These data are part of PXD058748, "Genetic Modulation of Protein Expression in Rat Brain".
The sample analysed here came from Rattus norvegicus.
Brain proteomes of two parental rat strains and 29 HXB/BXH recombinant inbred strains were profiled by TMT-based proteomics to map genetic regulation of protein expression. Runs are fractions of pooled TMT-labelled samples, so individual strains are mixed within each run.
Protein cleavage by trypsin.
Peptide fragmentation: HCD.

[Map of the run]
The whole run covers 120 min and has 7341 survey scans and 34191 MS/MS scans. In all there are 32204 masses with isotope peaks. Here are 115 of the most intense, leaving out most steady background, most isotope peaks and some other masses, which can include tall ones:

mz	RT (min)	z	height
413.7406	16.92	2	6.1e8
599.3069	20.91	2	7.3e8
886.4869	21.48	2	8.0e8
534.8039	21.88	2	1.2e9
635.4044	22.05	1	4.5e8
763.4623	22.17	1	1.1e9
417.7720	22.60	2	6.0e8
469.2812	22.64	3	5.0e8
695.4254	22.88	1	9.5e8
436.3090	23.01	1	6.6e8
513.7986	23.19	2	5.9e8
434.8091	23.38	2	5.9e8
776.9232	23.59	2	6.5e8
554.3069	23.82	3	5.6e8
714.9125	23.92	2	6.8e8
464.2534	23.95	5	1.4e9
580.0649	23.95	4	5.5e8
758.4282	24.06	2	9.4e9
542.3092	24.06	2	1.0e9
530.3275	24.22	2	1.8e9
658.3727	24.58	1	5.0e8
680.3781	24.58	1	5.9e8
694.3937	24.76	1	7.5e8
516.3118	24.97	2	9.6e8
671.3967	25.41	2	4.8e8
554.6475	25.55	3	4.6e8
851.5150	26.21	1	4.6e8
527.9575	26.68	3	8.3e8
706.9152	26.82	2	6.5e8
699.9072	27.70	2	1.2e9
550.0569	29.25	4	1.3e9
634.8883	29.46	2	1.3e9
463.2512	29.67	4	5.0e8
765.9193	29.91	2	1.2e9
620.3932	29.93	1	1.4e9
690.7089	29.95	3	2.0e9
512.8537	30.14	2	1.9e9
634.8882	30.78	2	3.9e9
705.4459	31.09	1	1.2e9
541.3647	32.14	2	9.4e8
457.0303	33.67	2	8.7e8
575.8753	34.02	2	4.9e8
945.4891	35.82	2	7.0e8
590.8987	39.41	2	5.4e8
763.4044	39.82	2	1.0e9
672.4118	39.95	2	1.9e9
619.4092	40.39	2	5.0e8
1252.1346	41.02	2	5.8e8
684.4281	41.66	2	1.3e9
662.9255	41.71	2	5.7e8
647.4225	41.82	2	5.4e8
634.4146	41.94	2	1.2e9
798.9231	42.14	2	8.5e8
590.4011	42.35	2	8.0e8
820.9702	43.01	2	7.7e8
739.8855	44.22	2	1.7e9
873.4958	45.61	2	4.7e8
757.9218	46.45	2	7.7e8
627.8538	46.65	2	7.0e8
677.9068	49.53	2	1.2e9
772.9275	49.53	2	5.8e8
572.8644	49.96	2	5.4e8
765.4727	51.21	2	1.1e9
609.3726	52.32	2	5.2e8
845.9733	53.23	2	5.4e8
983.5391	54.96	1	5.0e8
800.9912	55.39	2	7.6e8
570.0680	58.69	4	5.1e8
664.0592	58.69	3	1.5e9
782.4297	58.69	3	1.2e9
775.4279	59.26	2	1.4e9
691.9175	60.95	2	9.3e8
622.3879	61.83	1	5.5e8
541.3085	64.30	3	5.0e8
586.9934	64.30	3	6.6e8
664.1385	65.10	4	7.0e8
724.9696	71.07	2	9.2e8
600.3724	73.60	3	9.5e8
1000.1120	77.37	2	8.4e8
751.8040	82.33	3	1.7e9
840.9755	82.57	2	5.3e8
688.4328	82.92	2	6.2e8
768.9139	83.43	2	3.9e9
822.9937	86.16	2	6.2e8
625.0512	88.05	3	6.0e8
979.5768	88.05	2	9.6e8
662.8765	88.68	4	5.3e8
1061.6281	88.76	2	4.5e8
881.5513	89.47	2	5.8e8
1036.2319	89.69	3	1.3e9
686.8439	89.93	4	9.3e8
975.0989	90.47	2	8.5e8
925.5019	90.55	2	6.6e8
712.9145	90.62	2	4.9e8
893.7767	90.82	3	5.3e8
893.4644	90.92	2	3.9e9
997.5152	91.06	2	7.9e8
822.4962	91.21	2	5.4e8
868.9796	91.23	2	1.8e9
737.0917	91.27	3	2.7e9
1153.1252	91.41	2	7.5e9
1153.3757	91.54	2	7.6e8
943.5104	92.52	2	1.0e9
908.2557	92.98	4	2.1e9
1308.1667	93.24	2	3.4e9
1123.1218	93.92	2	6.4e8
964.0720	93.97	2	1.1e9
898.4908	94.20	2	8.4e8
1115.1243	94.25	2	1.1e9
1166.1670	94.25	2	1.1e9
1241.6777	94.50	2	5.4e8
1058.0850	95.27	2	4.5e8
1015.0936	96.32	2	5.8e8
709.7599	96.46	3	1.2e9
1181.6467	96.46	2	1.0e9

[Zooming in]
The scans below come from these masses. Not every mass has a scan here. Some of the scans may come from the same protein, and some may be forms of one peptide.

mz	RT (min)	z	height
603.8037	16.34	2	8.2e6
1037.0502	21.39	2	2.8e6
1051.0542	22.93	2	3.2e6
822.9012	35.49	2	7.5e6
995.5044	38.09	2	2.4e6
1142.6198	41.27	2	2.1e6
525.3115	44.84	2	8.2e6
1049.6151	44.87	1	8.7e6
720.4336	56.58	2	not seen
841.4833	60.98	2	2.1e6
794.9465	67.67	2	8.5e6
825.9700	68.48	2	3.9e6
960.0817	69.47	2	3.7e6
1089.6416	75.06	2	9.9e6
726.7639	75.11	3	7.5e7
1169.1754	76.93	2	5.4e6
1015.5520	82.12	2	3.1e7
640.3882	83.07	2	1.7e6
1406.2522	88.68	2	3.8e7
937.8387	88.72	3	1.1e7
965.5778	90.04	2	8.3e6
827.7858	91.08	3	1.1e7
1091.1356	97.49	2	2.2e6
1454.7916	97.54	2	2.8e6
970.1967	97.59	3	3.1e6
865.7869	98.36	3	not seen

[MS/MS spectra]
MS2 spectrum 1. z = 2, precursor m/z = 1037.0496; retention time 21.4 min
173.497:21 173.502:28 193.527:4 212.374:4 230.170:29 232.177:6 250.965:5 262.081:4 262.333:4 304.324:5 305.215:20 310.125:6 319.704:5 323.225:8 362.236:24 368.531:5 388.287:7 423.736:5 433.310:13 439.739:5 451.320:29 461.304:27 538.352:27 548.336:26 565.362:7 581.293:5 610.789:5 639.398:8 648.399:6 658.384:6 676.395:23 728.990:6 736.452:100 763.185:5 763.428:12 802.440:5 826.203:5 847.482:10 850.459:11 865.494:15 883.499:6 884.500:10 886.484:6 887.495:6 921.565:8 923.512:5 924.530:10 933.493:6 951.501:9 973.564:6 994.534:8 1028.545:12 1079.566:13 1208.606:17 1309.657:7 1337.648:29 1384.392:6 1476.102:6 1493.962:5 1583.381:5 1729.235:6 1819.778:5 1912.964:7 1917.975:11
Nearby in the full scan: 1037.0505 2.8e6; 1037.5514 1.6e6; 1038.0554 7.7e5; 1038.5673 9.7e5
Putative peptide: [+304.2071]-GVSQSSTQEEPTSK[+304.2071], very high
Assigned peaks: 736.45 is y4; 451.32 is y1; 1337.65 is b10; 461.30 is b2; 538.35 is y2; 548.34 is b3; 362.24 is b1; 676.40 is b4; 305.22 is cleaved tag; 1208.61 is b9; 865.49 is y5; 1079.57 is b8; 433.31 is a2; 763.43 is b5; 1028.55 is p-NH3++; 850.46 is b6; 847.48 is y5-H2O; 951.50 is b7; 639.40 is y3; 994.53 is y6; 1309.66 is a10; 648.40 is a4; 658.38 is b4-H2O; 933.49 is b7-H2O; 923.51 is a7

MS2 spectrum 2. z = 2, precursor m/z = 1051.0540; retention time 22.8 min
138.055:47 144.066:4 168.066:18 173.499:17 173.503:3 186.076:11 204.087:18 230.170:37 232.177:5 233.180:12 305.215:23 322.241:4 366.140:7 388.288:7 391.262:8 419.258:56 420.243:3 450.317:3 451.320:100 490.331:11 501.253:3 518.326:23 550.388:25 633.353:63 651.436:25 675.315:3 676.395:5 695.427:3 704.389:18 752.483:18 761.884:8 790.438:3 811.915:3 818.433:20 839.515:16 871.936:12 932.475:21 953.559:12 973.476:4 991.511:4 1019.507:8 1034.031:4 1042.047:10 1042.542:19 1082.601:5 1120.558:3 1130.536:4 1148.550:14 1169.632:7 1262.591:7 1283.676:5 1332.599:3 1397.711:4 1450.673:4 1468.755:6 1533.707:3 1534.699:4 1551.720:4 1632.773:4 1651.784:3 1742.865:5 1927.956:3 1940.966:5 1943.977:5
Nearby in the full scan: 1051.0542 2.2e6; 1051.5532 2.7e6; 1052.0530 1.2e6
Putative peptide: [+304.2071]-NVDANNSENSTTVK[+304.2071], very high
Assigned peaks: 451.32 is y1; 633.35 is b3; 419.26 is b1; 651.44 is y3; 550.39 is y2; 518.33 is b2; 305.22 is cleaved tag; 932.48 is b6; 818.43 is b5; 1042.54 is p-NH3++; 752.48 is y4; 704.39 is b4; 839.52 is y5; 1148.55 is b8; 953.56 is y6; 490.33 is a2; 1042.05 is p-H2O++; 391.26 is a1; 1019.51 is b7; 1262.59 is b9; 1169.63 is y8; 1468.76 is y11; 1283.68 is y9; 676.40 is a4; 1082.60 is y7; 1534.70 is b12-NH3; 1551.72 is b12; 991.51 is a7; 1450.67 is b11; 1632.77 is b13-H2O; 1130.54 is b8-H2O; 1397.71 is y10; 1332.60 is b10-NH3; 1120.56 is a8; 790.44 is a5; 1533.71 is b12-H2O

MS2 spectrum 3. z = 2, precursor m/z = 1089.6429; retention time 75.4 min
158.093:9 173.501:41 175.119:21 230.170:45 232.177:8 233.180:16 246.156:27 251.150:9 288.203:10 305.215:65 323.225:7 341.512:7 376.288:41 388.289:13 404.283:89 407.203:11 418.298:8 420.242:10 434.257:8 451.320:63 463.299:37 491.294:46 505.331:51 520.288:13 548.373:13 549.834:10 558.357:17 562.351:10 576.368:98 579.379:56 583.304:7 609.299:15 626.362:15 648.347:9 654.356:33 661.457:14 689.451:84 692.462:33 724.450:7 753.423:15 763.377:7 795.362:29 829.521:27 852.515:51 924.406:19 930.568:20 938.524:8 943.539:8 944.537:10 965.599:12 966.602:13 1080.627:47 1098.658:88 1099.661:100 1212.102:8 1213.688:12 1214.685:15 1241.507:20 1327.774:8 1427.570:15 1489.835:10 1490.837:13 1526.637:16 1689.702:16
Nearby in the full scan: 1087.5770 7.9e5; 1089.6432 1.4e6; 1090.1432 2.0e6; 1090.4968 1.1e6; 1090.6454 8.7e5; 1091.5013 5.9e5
Putative peptide: [+304.2071]-VTAIYIDPATHLQK[+304.2071], very high
Assigned peaks: 1099.66 is y7 M+1; 576.37 is b3; 404.28 is b1; 1098.66 is y7; 689.45 is b4; 305.22 is cleaved tag; 451.32 is y1; 579.38 is y2; 852.52 is b5; 505.33 is b2; 1080.63 is b7; 376.29 is a1; 692.46 is y3; 829.52 is y4; 930.57 is y5; 558.36 is b3-H2O; 1214.69 is y8 M+1; 661.46 is a4; 548.37 is a3; 966.60 is b6 M+1; 520.29 is int(PATHL); 1490.84 is y10 M+1; 965.60 is b6; 1213.69 is y8; 407.20 is int(PATH); 1489.84 is y10; 562.35 is y2-NH3; 549.83 is y7++; 648.35 is int(PATHLQ); 251.15 is int(HL)

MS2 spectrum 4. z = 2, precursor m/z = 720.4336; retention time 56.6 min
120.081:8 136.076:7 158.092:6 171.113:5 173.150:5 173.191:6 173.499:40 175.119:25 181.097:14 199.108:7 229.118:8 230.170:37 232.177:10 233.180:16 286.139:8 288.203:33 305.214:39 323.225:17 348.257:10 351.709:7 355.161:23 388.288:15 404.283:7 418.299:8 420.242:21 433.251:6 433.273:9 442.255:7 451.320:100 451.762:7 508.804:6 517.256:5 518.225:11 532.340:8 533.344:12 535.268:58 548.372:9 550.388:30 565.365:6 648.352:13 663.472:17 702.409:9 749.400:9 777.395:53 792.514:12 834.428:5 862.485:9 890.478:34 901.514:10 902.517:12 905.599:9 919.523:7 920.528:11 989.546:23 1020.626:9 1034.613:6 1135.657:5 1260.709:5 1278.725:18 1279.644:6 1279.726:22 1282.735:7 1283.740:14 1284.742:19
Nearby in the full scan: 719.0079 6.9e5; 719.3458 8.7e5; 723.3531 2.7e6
Putative peptide: [+304.2071]-DDIELVK[+304.2071], very high
Assigned peaks: 451.32 is y1; 535.27 is b2; 777.40 is b4; 305.21 is cleaved tag; 890.48 is b5; 550.39 is y2; 989.55 is b6; 420.24 is b1; 663.47 is y3; 648.35 is b3; 792.51 is y4; 1020.63 is y6; 862.49 is a5; 749.40 is a4; 905.60 is y5; 517.26 is b2-H2O

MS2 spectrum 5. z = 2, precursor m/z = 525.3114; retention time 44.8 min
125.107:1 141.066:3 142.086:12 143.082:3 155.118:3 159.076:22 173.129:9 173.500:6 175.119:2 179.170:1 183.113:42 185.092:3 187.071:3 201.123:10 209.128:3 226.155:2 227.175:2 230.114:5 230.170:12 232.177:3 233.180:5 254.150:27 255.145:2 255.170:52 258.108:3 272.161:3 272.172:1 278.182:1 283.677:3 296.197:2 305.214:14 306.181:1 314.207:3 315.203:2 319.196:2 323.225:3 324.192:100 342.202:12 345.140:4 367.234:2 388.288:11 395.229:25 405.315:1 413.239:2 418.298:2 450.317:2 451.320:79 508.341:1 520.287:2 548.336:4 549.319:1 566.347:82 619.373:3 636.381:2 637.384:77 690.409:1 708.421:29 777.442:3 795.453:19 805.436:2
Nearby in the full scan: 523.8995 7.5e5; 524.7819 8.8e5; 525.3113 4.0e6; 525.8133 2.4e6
Putative peptide: [+42.0106]-VLSAADK[+304.2071], very high
Assigned peaks: 324.19 is b3-H2O; 566.35 is y2; 451.32 is y1; 637.38 is y3; 255.17 is b2; 183.11 is int(LS-H2O); 708.42 is y4; 254.15 is int(LSA-H2O); 395.23 is b4-H2O; 159.08 is int(SA); 795.45 is y5; 305.21 is cleaved tag; 142.09 is b1; 342.20 is b3; 201.12 is int(LS); 173.13 is int(LS-CO); 230.11 is int(SAA); 548.34 is y2-H2O; 345.14 is int(SAAD); 143.08 is int(AA); 187.07 is int(AD); 272.16 is int(LSA); 258.11 is int(AAD); 619.37 is y3-H2O; 314.21 is a3; 777.44 is y5-H2O; 141.07 is int(SA-H2O); 413.24 is b4; 227.18 is a2; 549.32 is y2-NH3; 690.41 is y4-H2O

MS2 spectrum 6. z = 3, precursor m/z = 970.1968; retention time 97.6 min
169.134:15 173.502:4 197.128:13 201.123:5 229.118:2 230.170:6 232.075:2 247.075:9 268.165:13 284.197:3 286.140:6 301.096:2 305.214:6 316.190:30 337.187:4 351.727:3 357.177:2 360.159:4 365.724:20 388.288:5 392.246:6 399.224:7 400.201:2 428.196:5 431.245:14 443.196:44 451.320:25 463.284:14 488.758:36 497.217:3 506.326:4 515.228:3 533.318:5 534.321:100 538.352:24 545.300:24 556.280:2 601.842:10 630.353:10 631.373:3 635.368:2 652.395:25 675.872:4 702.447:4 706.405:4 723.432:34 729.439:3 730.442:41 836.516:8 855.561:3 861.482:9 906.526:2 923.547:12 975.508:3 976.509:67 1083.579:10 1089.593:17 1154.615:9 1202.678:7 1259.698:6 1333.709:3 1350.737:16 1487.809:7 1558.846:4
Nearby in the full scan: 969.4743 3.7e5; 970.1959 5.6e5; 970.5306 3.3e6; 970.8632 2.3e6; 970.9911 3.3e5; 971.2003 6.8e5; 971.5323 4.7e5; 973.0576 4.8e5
Putative peptide: [+304.2071]-SAAPVMDLLGLDAPVAC[+57.0215]SIANSK[+304.2071], very high
Assigned peaks: 534.32 is b3; 976.51 is b7; 443.20 is int(PVMD); 730.44 is b5; 723.43 is y4; 652.40 is y3; 451.32 is y1; 538.35 is y2; 1089.59 is b8; 1350.74 is y10; 169.13 is int(PV-CO); 463.28 is b2; 268.17 is int(APV); 197.13 is int(PV); 923.55 is y6; 1083.58 is y7; 1154.62 is y8; 247.08 is int(MD); 861.48 is b6; 836.52 is y5; 1202.68 is b9; 1487.81 is b12; 399.22 is int(DLLG); 1259.70 is b10; 286.14 is int(GLD); 392.25 is b1; 305.21 is cleaved tag; 428.20 is int(PVAC[+57.0215]); 201.12 is int(SI); 506.33 is a3; 1558.85 is b13; 360.16 is int(MDL); 675.87 is y10++; 706.41 is y4-NH3; 702.45 is a5; 631.37 is b4; 515.23 is int(PVAC[+57.0215]S); 284.20 is int(LLG); 1333.71 is y10-NH3; 229.12 is int(DL); 232.08 is int(AC[+57.0215]); 357.18 is int(GLDA); 556.28 is int(PVMDL); 906.53 is y6-NH3; 635.37 is y3-NH3

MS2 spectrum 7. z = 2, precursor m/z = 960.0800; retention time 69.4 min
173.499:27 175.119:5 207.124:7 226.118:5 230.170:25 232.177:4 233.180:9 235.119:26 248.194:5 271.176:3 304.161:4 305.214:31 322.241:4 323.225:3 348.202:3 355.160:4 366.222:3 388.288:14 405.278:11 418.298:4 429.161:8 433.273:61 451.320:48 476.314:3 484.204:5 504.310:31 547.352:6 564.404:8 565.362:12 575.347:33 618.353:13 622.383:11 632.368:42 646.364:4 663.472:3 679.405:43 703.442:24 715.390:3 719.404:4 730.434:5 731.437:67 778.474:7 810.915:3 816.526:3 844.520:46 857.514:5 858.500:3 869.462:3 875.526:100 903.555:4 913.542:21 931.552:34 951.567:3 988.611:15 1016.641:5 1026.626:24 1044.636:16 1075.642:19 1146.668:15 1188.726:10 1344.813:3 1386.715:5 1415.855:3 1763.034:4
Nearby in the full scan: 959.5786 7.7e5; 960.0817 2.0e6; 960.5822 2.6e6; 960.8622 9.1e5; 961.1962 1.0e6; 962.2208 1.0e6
Putative peptide: [+304.2071]-QAAGVISLPVGGNK[+304.2071], very high
Assigned peaks: 875.53 is y6; 731.44 is b5; 433.27 is b1; 451.32 is y1; 844.52 is b6; 679.41 is y4; 632.37 is b4; 931.55 is b7; 575.35 is b3; 305.21 is cleaved tag; 504.31 is b2; 703.44 is a5; 1026.63 is b8-H2O; 913.54 is b7-H2O; 1075.64 is y8; 1044.64 is b8; 988.61 is y7; 565.36 is y2; 405.28 is a1; 622.38 is y3; 1188.73 is y9; 778.47 is y5; 547.35 is a3; 1016.64 is a8; 903.56 is a7; 858.50 is y6-NH3; 1415.86 is y12; 816.53 is a6; 476.31 is a2; 1344.81 is y11; 951.57 is p-NH3++
Probable second peptide in the scan: [+304.2071]-QGQIINPSEDPHLPQEEVLK[+304.2071], charge 3, m/z 960.53; its peaks: 564.40 is y2; 618.35 is b3; 663.47 is y3; 1146.67 is y7; 1386.72 is b10

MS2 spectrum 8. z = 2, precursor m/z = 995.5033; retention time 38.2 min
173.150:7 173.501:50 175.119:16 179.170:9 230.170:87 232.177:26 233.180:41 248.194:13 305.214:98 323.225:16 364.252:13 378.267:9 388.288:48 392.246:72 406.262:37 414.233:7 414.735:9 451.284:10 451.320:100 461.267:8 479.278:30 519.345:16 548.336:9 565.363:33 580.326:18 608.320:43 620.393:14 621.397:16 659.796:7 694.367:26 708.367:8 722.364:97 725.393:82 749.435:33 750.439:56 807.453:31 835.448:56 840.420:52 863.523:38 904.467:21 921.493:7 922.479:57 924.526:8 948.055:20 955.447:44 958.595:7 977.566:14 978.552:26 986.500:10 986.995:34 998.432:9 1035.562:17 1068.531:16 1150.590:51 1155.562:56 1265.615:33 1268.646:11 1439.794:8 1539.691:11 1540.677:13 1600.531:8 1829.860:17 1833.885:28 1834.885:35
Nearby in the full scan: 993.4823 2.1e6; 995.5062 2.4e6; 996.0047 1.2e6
Putative peptide: [+304.2071]-SSENLSLDDC[+57.0215]NK[+304.2071], very high
Assigned peaks: 451.32 is y1; 305.21 is cleaved tag; 722.36 is b4; 725.39 is y3; 392.25 is b1; 922.48 is b6; 835.45 is b5; 1155.56 is y7; 840.42 is y4; 1150.59 is b8; 955.45 is y5; 608.32 is b3; 987.00 is p-NH3++; 1265.62 is b9; 565.36 is y2; 807.45 is a5; 479.28 is b2; 694.37 is a4; 904.47 is b6-H2O; 580.33 is a3; 1035.56 is b7; 1068.53 is y6; 364.25 is a1; 1268.65 is y8; 1539.69 is b11; 451.28 is a2; 986.50 is p-H2O++; 548.34 is y2-NH3; 461.27 is b2-H2O; 708.37 is y3-NH3

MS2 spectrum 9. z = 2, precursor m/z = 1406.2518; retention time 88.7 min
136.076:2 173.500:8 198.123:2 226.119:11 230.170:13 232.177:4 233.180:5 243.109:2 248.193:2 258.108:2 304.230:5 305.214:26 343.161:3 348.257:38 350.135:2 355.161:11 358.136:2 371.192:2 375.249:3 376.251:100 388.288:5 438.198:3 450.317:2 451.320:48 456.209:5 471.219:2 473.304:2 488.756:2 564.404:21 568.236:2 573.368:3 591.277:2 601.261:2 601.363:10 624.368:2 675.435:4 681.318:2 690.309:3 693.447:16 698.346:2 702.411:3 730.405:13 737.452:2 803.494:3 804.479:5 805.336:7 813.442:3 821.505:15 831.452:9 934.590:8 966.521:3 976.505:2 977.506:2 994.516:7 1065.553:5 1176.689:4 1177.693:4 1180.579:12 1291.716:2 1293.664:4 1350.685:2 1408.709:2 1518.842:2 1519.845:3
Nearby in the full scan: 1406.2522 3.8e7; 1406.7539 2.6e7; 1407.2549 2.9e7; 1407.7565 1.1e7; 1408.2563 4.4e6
Putative peptide: [+304.2071]-APQETYADIGGLDNQIQEIK[+304.2071], very high
Assigned peaks: 376.25 is b1; 451.32 is y1; 348.26 is a1; 305.21 is cleaved tag; 564.40 is y2; 693.45 is y3; 821.51 is y4; 730.41 is b4; 1180.58 is b8; 226.12 is int(PQ); 355.16 is int(PQE); 601.36 is b3; 831.45 is b5; 934.59 is y5; 994.52 is b6; 804.48 is y4-NH3; 456.21 is int(PQET); 1065.55 is b7; 1177.69 is y7 M+1; 675.44 is y3-H2O; 1293.66 is b9; 1176.69 is y7; 343.16 is int(LDN); 702.41 is a4; 573.37 is a3; 966.52 is a6; 803.49 is y4-H2O; 690.31 is int(PQETYA); 813.44 is b5-H2O; 258.11 is int(QE); 473.30 is b2; 350.14 is int(YAD); 977.51 is b6-H2O M+1; 976.51 is b6-H2O; 1350.69 is b10; 1291.72 is y8; 243.11 is int(NQ); 136.08 is immonium Y; 471.22 is int(LDNQ); 371.19 is int(IQE); 198.12 is int(PQ-CO); 358.14 is int(DNQ); 1518.84 is y11

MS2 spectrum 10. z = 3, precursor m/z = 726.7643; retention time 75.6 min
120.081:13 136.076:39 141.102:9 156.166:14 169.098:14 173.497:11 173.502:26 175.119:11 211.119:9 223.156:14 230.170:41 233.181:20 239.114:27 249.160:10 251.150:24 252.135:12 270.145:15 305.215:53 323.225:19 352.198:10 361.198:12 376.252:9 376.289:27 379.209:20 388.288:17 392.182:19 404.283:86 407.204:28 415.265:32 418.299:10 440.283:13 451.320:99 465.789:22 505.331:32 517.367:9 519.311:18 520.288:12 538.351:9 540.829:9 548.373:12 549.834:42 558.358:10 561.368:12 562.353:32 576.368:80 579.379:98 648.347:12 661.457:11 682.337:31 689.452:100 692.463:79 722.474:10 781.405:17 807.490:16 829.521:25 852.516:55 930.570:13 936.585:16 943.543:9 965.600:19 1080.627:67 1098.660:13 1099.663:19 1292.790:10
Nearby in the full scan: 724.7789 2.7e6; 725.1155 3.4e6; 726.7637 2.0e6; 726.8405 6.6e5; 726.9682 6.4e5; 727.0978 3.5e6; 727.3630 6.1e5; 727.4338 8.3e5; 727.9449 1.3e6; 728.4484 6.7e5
The same neutral mass as scan 3, in a different charge state and at about the same time. Shared peaks include scan 3's b7, y1, y2, y3, y4, y5, y7 and y7++.
Putative peptide: [+304.2071]-VTAIYIDPATHLQK[+304.2071], very high
Assigned peaks: 689.45 is b4; 451.32 is y1; 579.38 is y2; 404.28 is b1; 576.37 is b3; 692.46 is y3; 1080.63 is b7; 852.52 is b5; 305.22 is cleaved tag; 549.83 is y7++; 136.08 is immonium Y; 415.27 is y4++; 562.35 is y2-NH3; 505.33 is b2; 407.20 is int(PATH); 239.11 is int(TH); 376.29 is a1; 829.52 is y4; 251.15 is int(HL); 465.79 is y5++; 379.21 is int(HLQ); 392.18 is int(YID); 965.60 is b6; 270.15 is int(PAT); 223.16 is int(HL-CO); 169.10 is int(PA); 930.57 is y5; 1098.66 is y7; 520.29 is int(PATHL); 548.37 is a3; 561.37 is y2-H2O; 648.35 is int(PATHLQ); 252.14 is int(PAT-H2O); 661.46 is a4; 558.36 is b3-H2O; 352.20 is int(THL); 211.12 is int(TH-CO); 141.10 is int(PA-CO); 540.83 is y7-H2O++

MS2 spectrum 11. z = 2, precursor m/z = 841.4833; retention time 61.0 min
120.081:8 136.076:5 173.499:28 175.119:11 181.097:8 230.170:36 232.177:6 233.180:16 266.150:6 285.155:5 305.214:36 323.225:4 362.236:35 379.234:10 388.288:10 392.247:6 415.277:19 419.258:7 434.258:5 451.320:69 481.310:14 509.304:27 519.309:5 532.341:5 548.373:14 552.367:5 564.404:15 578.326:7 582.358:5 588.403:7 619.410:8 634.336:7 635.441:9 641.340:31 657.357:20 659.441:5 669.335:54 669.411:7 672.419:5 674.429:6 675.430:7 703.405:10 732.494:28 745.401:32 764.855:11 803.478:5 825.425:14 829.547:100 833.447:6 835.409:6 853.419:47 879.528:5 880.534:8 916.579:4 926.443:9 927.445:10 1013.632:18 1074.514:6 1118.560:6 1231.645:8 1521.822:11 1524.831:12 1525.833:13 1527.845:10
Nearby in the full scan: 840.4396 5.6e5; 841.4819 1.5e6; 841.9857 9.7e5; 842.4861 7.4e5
Putative peptide: [+304.2071]-GFC[+57.0215]PSPPALK[+304.2071], very high
Assigned peaks: 829.55 is y5; 451.32 is y1; 669.34 is b3; 853.42 is b5; 305.21 is cleaved tag; 362.24 is b1; 641.34 is a3; 732.49 is y4; 509.30 is b2; 415.28 is y5++; 1013.63 is y7; 564.40 is y2; 825.43 is a5; 481.31 is a2; 379.23 is int(PPAL); 635.44 is y3; 120.08 is immonium F; 1231.65 is b9; 578.33 is y8-H2O++; 1118.56 is b8; 266.15 is int(PPA); 835.41 is b5-H2O; 916.58 is y6

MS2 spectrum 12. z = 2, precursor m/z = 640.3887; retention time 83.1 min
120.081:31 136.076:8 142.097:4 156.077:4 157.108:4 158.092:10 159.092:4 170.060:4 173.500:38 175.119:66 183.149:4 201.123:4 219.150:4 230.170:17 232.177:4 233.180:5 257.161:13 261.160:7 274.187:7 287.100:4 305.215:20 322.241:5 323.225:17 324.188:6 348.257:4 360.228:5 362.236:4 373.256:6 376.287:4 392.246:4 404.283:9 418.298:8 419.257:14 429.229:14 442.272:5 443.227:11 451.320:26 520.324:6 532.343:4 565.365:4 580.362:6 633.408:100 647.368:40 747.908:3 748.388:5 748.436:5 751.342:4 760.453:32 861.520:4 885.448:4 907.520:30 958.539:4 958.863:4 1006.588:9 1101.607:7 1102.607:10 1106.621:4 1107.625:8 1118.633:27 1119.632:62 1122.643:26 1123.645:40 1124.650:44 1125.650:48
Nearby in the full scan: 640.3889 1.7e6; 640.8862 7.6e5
Putative peptide: [+304.2071]-NLDLFVVR, very high
Assigned peaks: 633.41 is y5; 175.12 is y1; 647.37 is b3; 760.45 is b4; 120.08 is immonium F; 907.52 is b5; 305.22 is cleaved tag; 419.26 is b1; 257.16 is y2-NH3; 158.09 is y1-NH3; 1006.59 is b6; 274.19 is y2; 520.32 is y4; 373.26 is y3; 360.23 is int(LFV); 748.44 is y6; 861.52 is y7; 157.11 is y1-H2O; 532.34 is b2

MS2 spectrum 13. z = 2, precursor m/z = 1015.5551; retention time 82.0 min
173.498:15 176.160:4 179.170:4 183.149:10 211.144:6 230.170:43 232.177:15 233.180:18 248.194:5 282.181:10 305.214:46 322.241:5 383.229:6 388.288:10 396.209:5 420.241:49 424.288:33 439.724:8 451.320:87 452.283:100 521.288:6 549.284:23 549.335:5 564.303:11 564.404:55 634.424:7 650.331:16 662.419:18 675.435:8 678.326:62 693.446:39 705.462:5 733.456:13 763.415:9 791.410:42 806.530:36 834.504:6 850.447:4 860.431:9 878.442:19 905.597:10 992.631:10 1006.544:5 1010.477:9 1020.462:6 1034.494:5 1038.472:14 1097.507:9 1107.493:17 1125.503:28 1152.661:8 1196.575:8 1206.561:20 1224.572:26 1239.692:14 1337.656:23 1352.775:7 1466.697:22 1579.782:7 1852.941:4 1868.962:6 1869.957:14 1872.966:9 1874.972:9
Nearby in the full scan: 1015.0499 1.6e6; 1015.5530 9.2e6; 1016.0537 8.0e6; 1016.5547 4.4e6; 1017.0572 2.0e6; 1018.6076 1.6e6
Putative peptide: [+304.2071]-DEELSC[+57.0215]SVLELK[+304.2071], very high
Assigned peaks: 451.32 is y1; 678.33 is b3; 564.40 is y2; 420.24 is b1; 305.21 is cleaved tag; 791.41 is b4; 693.45 is y3; 806.53 is y4; 1125.50 is b7; 1224.57 is b8; 549.28 is b2; 1337.66 is b9; 1466.70 is b10; 1206.56 is b8-H2O; 878.44 is b5; 1107.49 is b7-H2O; 650.33 is a3; 1038.47 is b6; 1239.69 is y8; 992.63 is y6; 905.60 is y5; 763.42 is a4; 1010.48 is a6; 1097.51 is a7; 860.43 is b5-H2O; 675.44 is y3-H2O; 1152.66 is y7; 1196.58 is a8; 1352.78 is y9; 1579.78 is b11; 521.29 is a2; 1020.46 is b6-H2O; 1006.54 is p-H2O++; 850.45 is a5

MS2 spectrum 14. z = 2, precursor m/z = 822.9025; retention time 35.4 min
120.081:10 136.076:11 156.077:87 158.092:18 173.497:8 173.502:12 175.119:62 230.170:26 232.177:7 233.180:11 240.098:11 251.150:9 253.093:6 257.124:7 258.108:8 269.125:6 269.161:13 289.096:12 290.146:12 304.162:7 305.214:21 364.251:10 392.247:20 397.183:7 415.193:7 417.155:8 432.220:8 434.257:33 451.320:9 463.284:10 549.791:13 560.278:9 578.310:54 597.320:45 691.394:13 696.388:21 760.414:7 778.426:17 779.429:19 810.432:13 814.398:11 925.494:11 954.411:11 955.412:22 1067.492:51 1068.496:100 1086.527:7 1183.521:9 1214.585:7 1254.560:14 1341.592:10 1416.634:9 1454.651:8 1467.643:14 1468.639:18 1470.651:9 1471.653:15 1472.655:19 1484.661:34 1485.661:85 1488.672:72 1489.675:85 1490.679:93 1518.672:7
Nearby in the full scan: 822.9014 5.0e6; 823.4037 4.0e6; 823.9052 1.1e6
Putative peptide: [+304.2071]-SADLSFC[+57.0215]QQER, very high
Assigned peaks: 175.12 is y1; 578.31 is b3; 1067.49 is y8; 305.21 is cleaved tag; 392.25 is b1; 158.09 is y1-NH3; 778.43 is b5; 691.39 is b4; 925.49 is b6; 954.41 is y7; 364.25 is a1; 120.08 is immonium F; 463.28 is b2; 560.28 is y4; 417.16 is int(C[+57.0215]QQ); 432.22 is y3; 760.41 is b5-H2O; 304.16 is y2; 415.19 is y3-NH3

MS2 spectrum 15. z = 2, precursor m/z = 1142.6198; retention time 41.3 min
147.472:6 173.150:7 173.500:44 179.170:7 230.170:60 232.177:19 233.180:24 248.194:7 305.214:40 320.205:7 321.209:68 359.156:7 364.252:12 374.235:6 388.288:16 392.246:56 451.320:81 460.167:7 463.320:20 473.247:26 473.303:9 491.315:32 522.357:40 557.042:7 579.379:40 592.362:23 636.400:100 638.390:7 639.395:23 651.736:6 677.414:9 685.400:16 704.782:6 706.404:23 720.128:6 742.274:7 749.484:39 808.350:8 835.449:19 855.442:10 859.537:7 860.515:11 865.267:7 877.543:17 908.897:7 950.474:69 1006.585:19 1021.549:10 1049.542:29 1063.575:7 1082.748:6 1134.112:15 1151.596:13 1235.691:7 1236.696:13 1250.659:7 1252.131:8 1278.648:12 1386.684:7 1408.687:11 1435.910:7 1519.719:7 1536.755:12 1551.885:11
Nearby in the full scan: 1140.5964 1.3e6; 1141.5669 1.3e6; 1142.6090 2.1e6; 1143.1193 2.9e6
Putative peptide: [+304.2071]-SVTNEDVTQEQLGGAK[+304.2071], very high
Assigned peaks: 636.40 is y4; 451.32 is y1; 950.47 is b6; 392.25 is b1; 579.38 is y3; 305.21 is cleaved tag; 522.36 is y2; 749.48 is y5; 491.32 is b2; 1049.54 is b7; 592.36 is b3; 706.40 is b4; 463.32 is a2; 835.45 is b5; 1006.59 is y7; 877.54 is y6; 1134.11 is p-NH3++; 1278.65 is b9; 364.25 is a1; 860.52 is y6-NH3; 1021.55 is a7; 473.30 is b2-H2O; 1235.69 is y9; 460.17 is int(TNED); 1250.66 is a9; 359.16 is int(TQE)

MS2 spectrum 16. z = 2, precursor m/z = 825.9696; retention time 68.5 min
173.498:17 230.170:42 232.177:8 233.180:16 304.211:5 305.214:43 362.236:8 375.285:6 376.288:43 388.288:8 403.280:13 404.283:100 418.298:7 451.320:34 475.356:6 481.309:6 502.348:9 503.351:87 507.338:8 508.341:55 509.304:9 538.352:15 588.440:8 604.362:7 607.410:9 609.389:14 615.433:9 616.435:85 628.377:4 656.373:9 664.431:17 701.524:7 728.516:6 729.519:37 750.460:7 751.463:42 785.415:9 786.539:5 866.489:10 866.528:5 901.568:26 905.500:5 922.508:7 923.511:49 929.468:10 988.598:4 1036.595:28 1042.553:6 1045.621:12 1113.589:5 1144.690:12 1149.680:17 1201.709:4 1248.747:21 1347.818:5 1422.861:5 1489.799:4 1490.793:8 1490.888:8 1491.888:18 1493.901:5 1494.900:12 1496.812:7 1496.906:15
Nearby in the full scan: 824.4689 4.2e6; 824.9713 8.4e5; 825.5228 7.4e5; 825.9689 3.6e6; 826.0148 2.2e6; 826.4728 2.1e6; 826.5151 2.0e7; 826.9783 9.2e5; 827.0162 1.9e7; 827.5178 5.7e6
Putative peptide: [+304.2071]-GFFEGSIASK[+304.2071], high
Assigned peaks: 305.21 is cleaved tag; 451.32 is y1; 538.35 is y2; 609.39 is y3; 929.47 is b6; 785.42 is b4; 509.30 is b2; 656.37 is b3; 362.24 is b1; 1042.55 is b7; 481.31 is a2; 1113.59 is b8; 866.53 is y6; 628.38 is a3

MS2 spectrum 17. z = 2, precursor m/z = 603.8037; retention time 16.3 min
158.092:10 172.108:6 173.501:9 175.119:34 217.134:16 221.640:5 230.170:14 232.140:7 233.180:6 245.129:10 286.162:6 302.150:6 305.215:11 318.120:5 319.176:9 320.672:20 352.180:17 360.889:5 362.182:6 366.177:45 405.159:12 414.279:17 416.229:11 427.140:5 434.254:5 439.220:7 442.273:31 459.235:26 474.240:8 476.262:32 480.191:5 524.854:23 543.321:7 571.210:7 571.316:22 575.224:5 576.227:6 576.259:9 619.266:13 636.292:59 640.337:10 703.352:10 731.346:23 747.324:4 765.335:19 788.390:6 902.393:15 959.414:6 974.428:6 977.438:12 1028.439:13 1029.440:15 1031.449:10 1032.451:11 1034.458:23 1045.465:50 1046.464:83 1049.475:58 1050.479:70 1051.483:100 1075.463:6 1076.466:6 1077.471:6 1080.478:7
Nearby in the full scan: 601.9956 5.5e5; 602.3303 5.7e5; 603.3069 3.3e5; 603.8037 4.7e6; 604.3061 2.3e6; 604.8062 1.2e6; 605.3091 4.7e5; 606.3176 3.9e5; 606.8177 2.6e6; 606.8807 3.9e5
Putative peptide: [+304.2071]-HEC[+57.0215]PFGR, very high
Assigned peaks: 636.29 is y5; 175.12 is y1; 476.26 is y4; 442.27 is b1; 459.24 is y4-NH3; 731.35 is b3; 571.32 is b2; 765.34 is y6; 414.28 is a1; 619.27 is y5-NH3; 405.16 is int(C[+57.0215]PF); 305.22 is cleaved tag; 703.35 is a3; 158.09 is y1-NH3; 543.32 is a2; 232.14 is y2; 302.15 is int(PFG); 362.18 is y3-NH3; 747.32 is y6-H2O

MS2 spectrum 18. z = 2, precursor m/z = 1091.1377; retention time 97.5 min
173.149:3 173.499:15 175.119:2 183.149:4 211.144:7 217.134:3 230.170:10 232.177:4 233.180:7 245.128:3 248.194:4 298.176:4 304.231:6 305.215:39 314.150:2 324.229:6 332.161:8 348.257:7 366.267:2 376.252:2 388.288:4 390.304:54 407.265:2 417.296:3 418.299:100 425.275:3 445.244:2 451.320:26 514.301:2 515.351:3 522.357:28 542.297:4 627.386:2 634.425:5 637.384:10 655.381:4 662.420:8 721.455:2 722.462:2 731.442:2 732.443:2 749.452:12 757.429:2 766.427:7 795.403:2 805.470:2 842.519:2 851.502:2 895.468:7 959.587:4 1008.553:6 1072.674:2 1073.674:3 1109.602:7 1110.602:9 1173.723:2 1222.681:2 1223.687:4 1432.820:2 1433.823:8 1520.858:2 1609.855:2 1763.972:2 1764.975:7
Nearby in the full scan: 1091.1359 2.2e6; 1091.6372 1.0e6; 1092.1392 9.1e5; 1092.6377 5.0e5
Putative peptide: [+304.2071]-LPFSPIITLEEDAK[+304.2071], very high
Assigned peaks: 418.30 is b1; 390.30 is a1; 305.22 is cleaved tag; 522.36 is y2; 451.32 is y1; 749.45 is b4; 637.38 is y3; 1110.60 is y7 M+1; 332.16 is int(PFS); 662.42 is b3; 766.43 is y4; 1109.60 is y7; 211.14 is int(PI); 895.47 is y5; 1008.55 is y6; 324.23 is int(PII); 634.43 is a3; 183.15 is int(PI-CO); 542.30 is int(PFSPI); 298.18 is int(SPI); 959.59 is b6; 655.38 is int(PFSPII); 217.13 is int(PF-CO); 425.28 is int(PIIT); 245.13 is int(PF); 515.35 is b2; 314.15 is int(PFS-H2O); 1222.68 is y8; 721.46 is a4; 1763.97 is y13; 1173.72 is b8; 1432.82 is y10; 445.24 is int(FSPI); 731.44 is b4-H2O; 1072.67 is b7

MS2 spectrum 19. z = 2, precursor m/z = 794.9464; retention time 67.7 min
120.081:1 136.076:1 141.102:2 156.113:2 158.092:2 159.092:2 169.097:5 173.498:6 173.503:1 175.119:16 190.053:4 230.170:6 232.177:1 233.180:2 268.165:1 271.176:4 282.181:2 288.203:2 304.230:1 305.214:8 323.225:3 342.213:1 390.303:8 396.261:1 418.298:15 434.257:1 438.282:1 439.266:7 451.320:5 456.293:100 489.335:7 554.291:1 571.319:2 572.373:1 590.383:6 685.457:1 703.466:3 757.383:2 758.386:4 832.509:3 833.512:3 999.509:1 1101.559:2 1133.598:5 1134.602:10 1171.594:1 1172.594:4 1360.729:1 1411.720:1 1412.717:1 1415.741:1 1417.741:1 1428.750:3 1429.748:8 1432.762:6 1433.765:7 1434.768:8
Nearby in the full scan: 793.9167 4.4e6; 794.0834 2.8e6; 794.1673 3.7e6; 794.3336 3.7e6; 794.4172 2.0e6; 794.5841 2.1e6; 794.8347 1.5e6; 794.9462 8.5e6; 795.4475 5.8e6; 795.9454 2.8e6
Putative peptide: [+304.2071]-LATLEGEDPALR, very high
Assigned peaks: 456.29 is y4; 175.12 is y1; 418.30 is b1; 305.21 is cleaved tag; 390.30 is a1; 439.27 is y4-NH3; 489.34 is b2; 590.38 is b3; 1133.60 is b8; 169.10 is int(PA); 271.18 is y2-NH3; 703.47 is b4; 833.51 is b5 M+1; 832.51 is b5; 282.18 is int(PAL); 757.38 is y7; 158.09 is y1-NH3; 571.32 is y5; 141.10 is int(PA-CO); 288.20 is y2; 438.28 is y4-H2O; 572.37 is b3-H2O; 685.46 is b4-H2O; 342.21 is y3-NH3; 554.29 is y5-NH3; 1171.59 is y11; 999.51 is y9

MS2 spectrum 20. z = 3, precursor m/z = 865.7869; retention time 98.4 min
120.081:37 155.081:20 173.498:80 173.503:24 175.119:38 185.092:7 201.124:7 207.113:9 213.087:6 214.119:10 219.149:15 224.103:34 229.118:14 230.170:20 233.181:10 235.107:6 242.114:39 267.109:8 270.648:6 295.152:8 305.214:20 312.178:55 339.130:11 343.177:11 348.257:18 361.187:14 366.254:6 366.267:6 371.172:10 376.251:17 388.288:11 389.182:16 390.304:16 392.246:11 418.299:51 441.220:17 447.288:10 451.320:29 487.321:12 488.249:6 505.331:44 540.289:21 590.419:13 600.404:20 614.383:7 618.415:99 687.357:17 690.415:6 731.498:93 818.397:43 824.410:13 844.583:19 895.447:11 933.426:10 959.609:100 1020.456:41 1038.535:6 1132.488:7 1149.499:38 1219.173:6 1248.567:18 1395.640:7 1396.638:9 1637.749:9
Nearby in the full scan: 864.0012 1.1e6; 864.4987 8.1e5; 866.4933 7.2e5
Putative peptide: [+304.2071]-ISLLLDPGSFVESDMFVEHR, very high
Assigned peaks: 959.61 is b6; 618.42 is b3; 731.50 is b4; 312.18 is y2; 418.30 is b1; 505.33 is b2; 818.40 is y6; 1020.46 is y8; 242.11 is int(PGS); 1149.50 is y9; 175.12 is y1; 120.08 is immonium F; 224.10 is int(PGS-H2O); 540.29 is y4; 600.40 is b3-H2O; 155.08 is int(PG); 305.21 is cleaved tag; 844.58 is b5; 1248.57 is y10; 687.36 is y5; 441.22 is y3; 389.18 is int(PGSF); 390.30 is a1; 229.12 is int(LD); 590.42 is a3; 487.32 is b2-H2O; 933.43 is y7; 207.11 is int(SF-CO); 1396.64 is y11 M+1; 267.11 is int(EH); 295.15 is y2-NH3; 201.12 is int(SL); 1395.64 is y11; 185.09 is int(DP-CO); 213.09 is int(DP); 235.11 is int(SF); 270.65 is y4++; 488.25 is int(PGSFV)

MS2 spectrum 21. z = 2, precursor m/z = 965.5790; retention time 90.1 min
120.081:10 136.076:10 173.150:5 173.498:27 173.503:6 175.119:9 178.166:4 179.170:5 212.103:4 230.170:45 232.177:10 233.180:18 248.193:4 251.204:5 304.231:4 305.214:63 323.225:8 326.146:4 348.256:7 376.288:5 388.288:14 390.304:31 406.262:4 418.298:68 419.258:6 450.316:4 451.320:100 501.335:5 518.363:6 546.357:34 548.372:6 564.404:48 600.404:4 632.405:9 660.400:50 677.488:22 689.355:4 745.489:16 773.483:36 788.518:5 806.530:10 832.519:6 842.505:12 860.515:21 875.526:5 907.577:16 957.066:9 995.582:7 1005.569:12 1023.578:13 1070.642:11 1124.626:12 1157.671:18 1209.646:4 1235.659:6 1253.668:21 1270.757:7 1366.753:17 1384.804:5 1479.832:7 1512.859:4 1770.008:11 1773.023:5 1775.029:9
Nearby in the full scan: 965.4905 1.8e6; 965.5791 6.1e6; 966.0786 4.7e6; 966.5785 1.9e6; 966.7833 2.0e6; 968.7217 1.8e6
Putative peptide: [+304.2071]-LQNLSYTEILK[+304.2071], very high
Assigned peaks: 451.32 is y1; 418.30 is b1; 305.21 is cleaved tag; 660.40 is b3; 564.40 is y2; 773.48 is b4; 546.36 is b2; 390.30 is a1; 677.49 is y3; 860.52 is b5; 1253.67 is b8; 1157.67 is y7; 1366.75 is b9; 907.58 is y5; 745.49 is a4; 1023.58 is b6; 842.51 is b5-H2O; 1124.63 is b7; 1005.57 is b6-H2O; 1070.64 is y6; 806.53 is y4; 136.08 is immonium Y; 632.41 is a3; 957.07 is p-NH3++; 1479.83 is b10; 995.58 is a6; 1270.76 is y8; 518.36 is a2; 1235.66 is b8-H2O; 832.52 is a5; 1384.80 is y9; 788.52 is y4-H2O; 1512.86 is y10

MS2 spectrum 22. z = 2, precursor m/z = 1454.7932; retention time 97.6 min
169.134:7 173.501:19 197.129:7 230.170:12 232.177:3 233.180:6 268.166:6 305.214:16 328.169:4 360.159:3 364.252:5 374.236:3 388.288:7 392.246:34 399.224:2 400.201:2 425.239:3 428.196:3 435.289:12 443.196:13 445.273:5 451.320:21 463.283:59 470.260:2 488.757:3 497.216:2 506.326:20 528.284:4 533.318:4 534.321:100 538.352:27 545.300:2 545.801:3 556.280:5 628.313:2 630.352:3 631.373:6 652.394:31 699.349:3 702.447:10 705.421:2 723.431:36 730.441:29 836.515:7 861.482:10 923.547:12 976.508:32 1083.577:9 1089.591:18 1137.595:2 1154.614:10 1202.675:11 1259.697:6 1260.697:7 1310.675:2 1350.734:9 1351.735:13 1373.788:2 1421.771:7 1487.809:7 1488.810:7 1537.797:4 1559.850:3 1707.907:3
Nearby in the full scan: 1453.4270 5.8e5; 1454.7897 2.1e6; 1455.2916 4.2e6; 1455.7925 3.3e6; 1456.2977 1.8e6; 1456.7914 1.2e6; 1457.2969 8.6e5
Same neutral mass as scan 6, in a different charge state and at about the same time. Recurring here: that scan's y2, y3, y4, y5, y6, y7, y8 and y10.
Putative peptide: [+304.2071]-SAAPVMDLLGLDAPVAC[+57.0215]SIANSK[+304.2071], very high
Assigned peaks: 534.32 is b3; 463.28 is b2; 723.43 is y4; 392.25 is b1; 976.51 is b7; 652.39 is y3; 730.44 is b5; 538.35 is y2; 451.32 is y1; 506.33 is a3; 1089.59 is b8; 305.21 is cleaved tag; 443.20 is int(PVMD); 1351.74 is y10 M+1; 923.55 is y6; 435.29 is a2; 1202.68 is b9; 861.48 is b6; 1154.61 is y8; 702.45 is a5; 1350.73 is y10; 1083.58 is y7; 197.13 is int(PV); 169.13 is int(PV-CO); 1421.77 is y11; 836.52 is y5; 1260.70 is b10 M+1; 1488.81 is b12 M+1; 1487.81 is b12; 268.17 is int(APV); 1259.70 is b10; 631.37 is b4; 445.27 is b2-H2O; 556.28 is int(PVMDL); 364.25 is a1; 328.17 is int(PVM); 360.16 is int(MDL); 428.20 is int(PVAC[+57.0215]); 399.22 is int(DLLG); 705.42 is y4-H2O; 628.31 is int(PVAC[+57.0215]SI); 1137.60 is y8-NH3

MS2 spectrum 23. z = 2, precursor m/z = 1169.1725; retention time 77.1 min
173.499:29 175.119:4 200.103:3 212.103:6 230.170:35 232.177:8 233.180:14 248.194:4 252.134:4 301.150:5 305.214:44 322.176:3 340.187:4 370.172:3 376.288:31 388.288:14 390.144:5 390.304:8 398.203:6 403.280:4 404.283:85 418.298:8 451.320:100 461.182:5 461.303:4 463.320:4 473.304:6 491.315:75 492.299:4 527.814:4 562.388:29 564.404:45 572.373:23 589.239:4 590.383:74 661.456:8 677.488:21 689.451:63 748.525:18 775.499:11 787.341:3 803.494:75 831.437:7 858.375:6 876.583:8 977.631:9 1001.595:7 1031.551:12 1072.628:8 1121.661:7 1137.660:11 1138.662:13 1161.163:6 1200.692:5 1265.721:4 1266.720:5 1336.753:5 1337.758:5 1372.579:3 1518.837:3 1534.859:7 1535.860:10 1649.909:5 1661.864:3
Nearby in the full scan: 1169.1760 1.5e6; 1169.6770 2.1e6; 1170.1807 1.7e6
Putative peptide: [+304.2071]-VSVVNPTAQC[+57.0215]TQALLK[+304.2071], very high
Assigned peaks: 451.32 is y1; 404.28 is b1; 803.49 is b5; 491.32 is b2; 590.38 is b3; 689.45 is b4; 564.40 is y2; 305.21 is cleaved tag; 376.29 is a1; 562.39 is a3; 572.37 is b3-H2O; 677.49 is y3; 748.53 is y4; 1138.66 is y7 M+1; 775.50 is a5; 1137.66 is y7; 1535.86 is y11 M+1; 977.63 is y6; 876.58 is y5; 661.46 is a4; 1072.63 is b8; 1001.60 is b7; 1534.86 is y11; 398.20 is int(PTAQ); 212.10 is int(NP); 473.30 is b2-H2O; 1337.76 is y9 M+1; 301.15 is int(TAQ); 390.14 is int(QC[+57.0215]T); 461.18 is int(TAQC[+57.0215]); 1336.75 is y9; 1200.69 is b9; 1266.72 is y8 M+1; 1265.72 is y8; 463.32 is a2; 200.10 is int(AQ)

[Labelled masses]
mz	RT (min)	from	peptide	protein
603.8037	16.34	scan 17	[+304.2071]-HEC[+57.0215]PFGR	Elmo2
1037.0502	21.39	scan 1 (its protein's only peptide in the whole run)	[+304.2071]-GVSQSSTQEEPTSK[+304.2071]	Pre-mRNA-splicing factor CWC22 homolog (A0ABK0LKE9) (rests on one peptide)
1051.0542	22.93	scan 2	[+304.2071]-NVDANNSENSTTVK[+304.2071]	Bltp1
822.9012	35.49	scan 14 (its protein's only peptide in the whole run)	[+304.2071]-SADLSFC[+57.0215]QQER	Thsd7a (rests on one peptide)
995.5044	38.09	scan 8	[+304.2071]-SSENLSLDDC[+57.0215]NK[+304.2071]	Map7d2
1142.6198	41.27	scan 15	[+304.2071]-SVTNEDVTQEQLGGAK[+304.2071]	Pccb
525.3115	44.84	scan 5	[+42.0106]-VLSAADK[+304.2071]	Hba-a3 (or a close relative)
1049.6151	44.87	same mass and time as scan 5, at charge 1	[+42.0106]-VLSAADK[+304.2071]	Hba-a3 (or a close relative)
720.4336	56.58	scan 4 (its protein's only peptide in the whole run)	[+304.2071]-DDIELVK[+304.2071]	Itgb3 (rests on one peptide)
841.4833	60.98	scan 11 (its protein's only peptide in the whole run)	[+304.2071]-GFC[+57.0215]PSPPALK[+304.2071]	Complement component C7 (A0ABK0M8W6) (rests on one peptide)
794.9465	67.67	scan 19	[+304.2071]-LATLEGEDPALR	Psd2
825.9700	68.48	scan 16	[+304.2071]-GFFEGSIASK[+304.2071]	Copa
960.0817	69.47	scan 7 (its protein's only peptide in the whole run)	[+304.2071]-QAAGVISLPVGGNK[+304.2071]	Rbm15 (rests on one peptide)
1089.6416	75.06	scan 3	[+304.2071]-VTAIYIDPATHLQK[+304.2071]	Fasn
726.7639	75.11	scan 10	[+304.2071]-VTAIYIDPATHLQK[+304.2071]	Fasn
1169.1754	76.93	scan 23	[+304.2071]-VSVVNPTAQC[+57.0215]TQALLK[+304.2071]	Gpc4
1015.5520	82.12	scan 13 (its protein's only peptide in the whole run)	[+304.2071]-DEELSC[+57.0215]SVLELK[+304.2071]	Serine protease inhibitor 2.1 (P09005) (or a close relative) (rests on one peptide)
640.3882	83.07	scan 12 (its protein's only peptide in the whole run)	[+304.2071]-NLDLFVVR	Zdhhc21 (rests on one peptide)
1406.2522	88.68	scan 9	[+304.2071]-APQETYADIGGLDNQIQEIK[+304.2071]	Psmc1
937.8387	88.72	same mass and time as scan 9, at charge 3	[+304.2071]-APQETYADIGGLDNQIQEIK[+304.2071]	Psmc1
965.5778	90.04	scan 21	[+304.2071]-LQNLSYTEILK[+304.2071]	a variant or close relative of Elmo2
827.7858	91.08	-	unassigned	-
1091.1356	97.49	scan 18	[+304.2071]-LPFSPIITLEEDAK[+304.2071]	Nhsl2
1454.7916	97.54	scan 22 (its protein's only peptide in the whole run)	[+304.2071]-SAAPVMDLLGLDAPVAC[+57.0215]SIANSK[+304.2071]	Smap2 (rests on one peptide)
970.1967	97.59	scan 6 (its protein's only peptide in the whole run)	[+304.2071]-SAAPVMDLLGLDAPVAC[+57.0215]SIANSK[+304.2071]	Smap2 (rests on one peptide)
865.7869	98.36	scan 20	[+304.2071]-ISLLLDPGSFVESDMFVEHR	Pccb

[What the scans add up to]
- Scans 15 and 20: 2 peptides of Propionyl-CoA carboxylase beta chain, mitochondrial (Pccb, A6I2G1). These scans cover residues 72-91 and 235-250 of its 541 residues.
- Scans 17 and 21: 2 peptides of Engulfment and cell motility 2 (Elmo2, A0A8I6G6K9) or of its close relatives.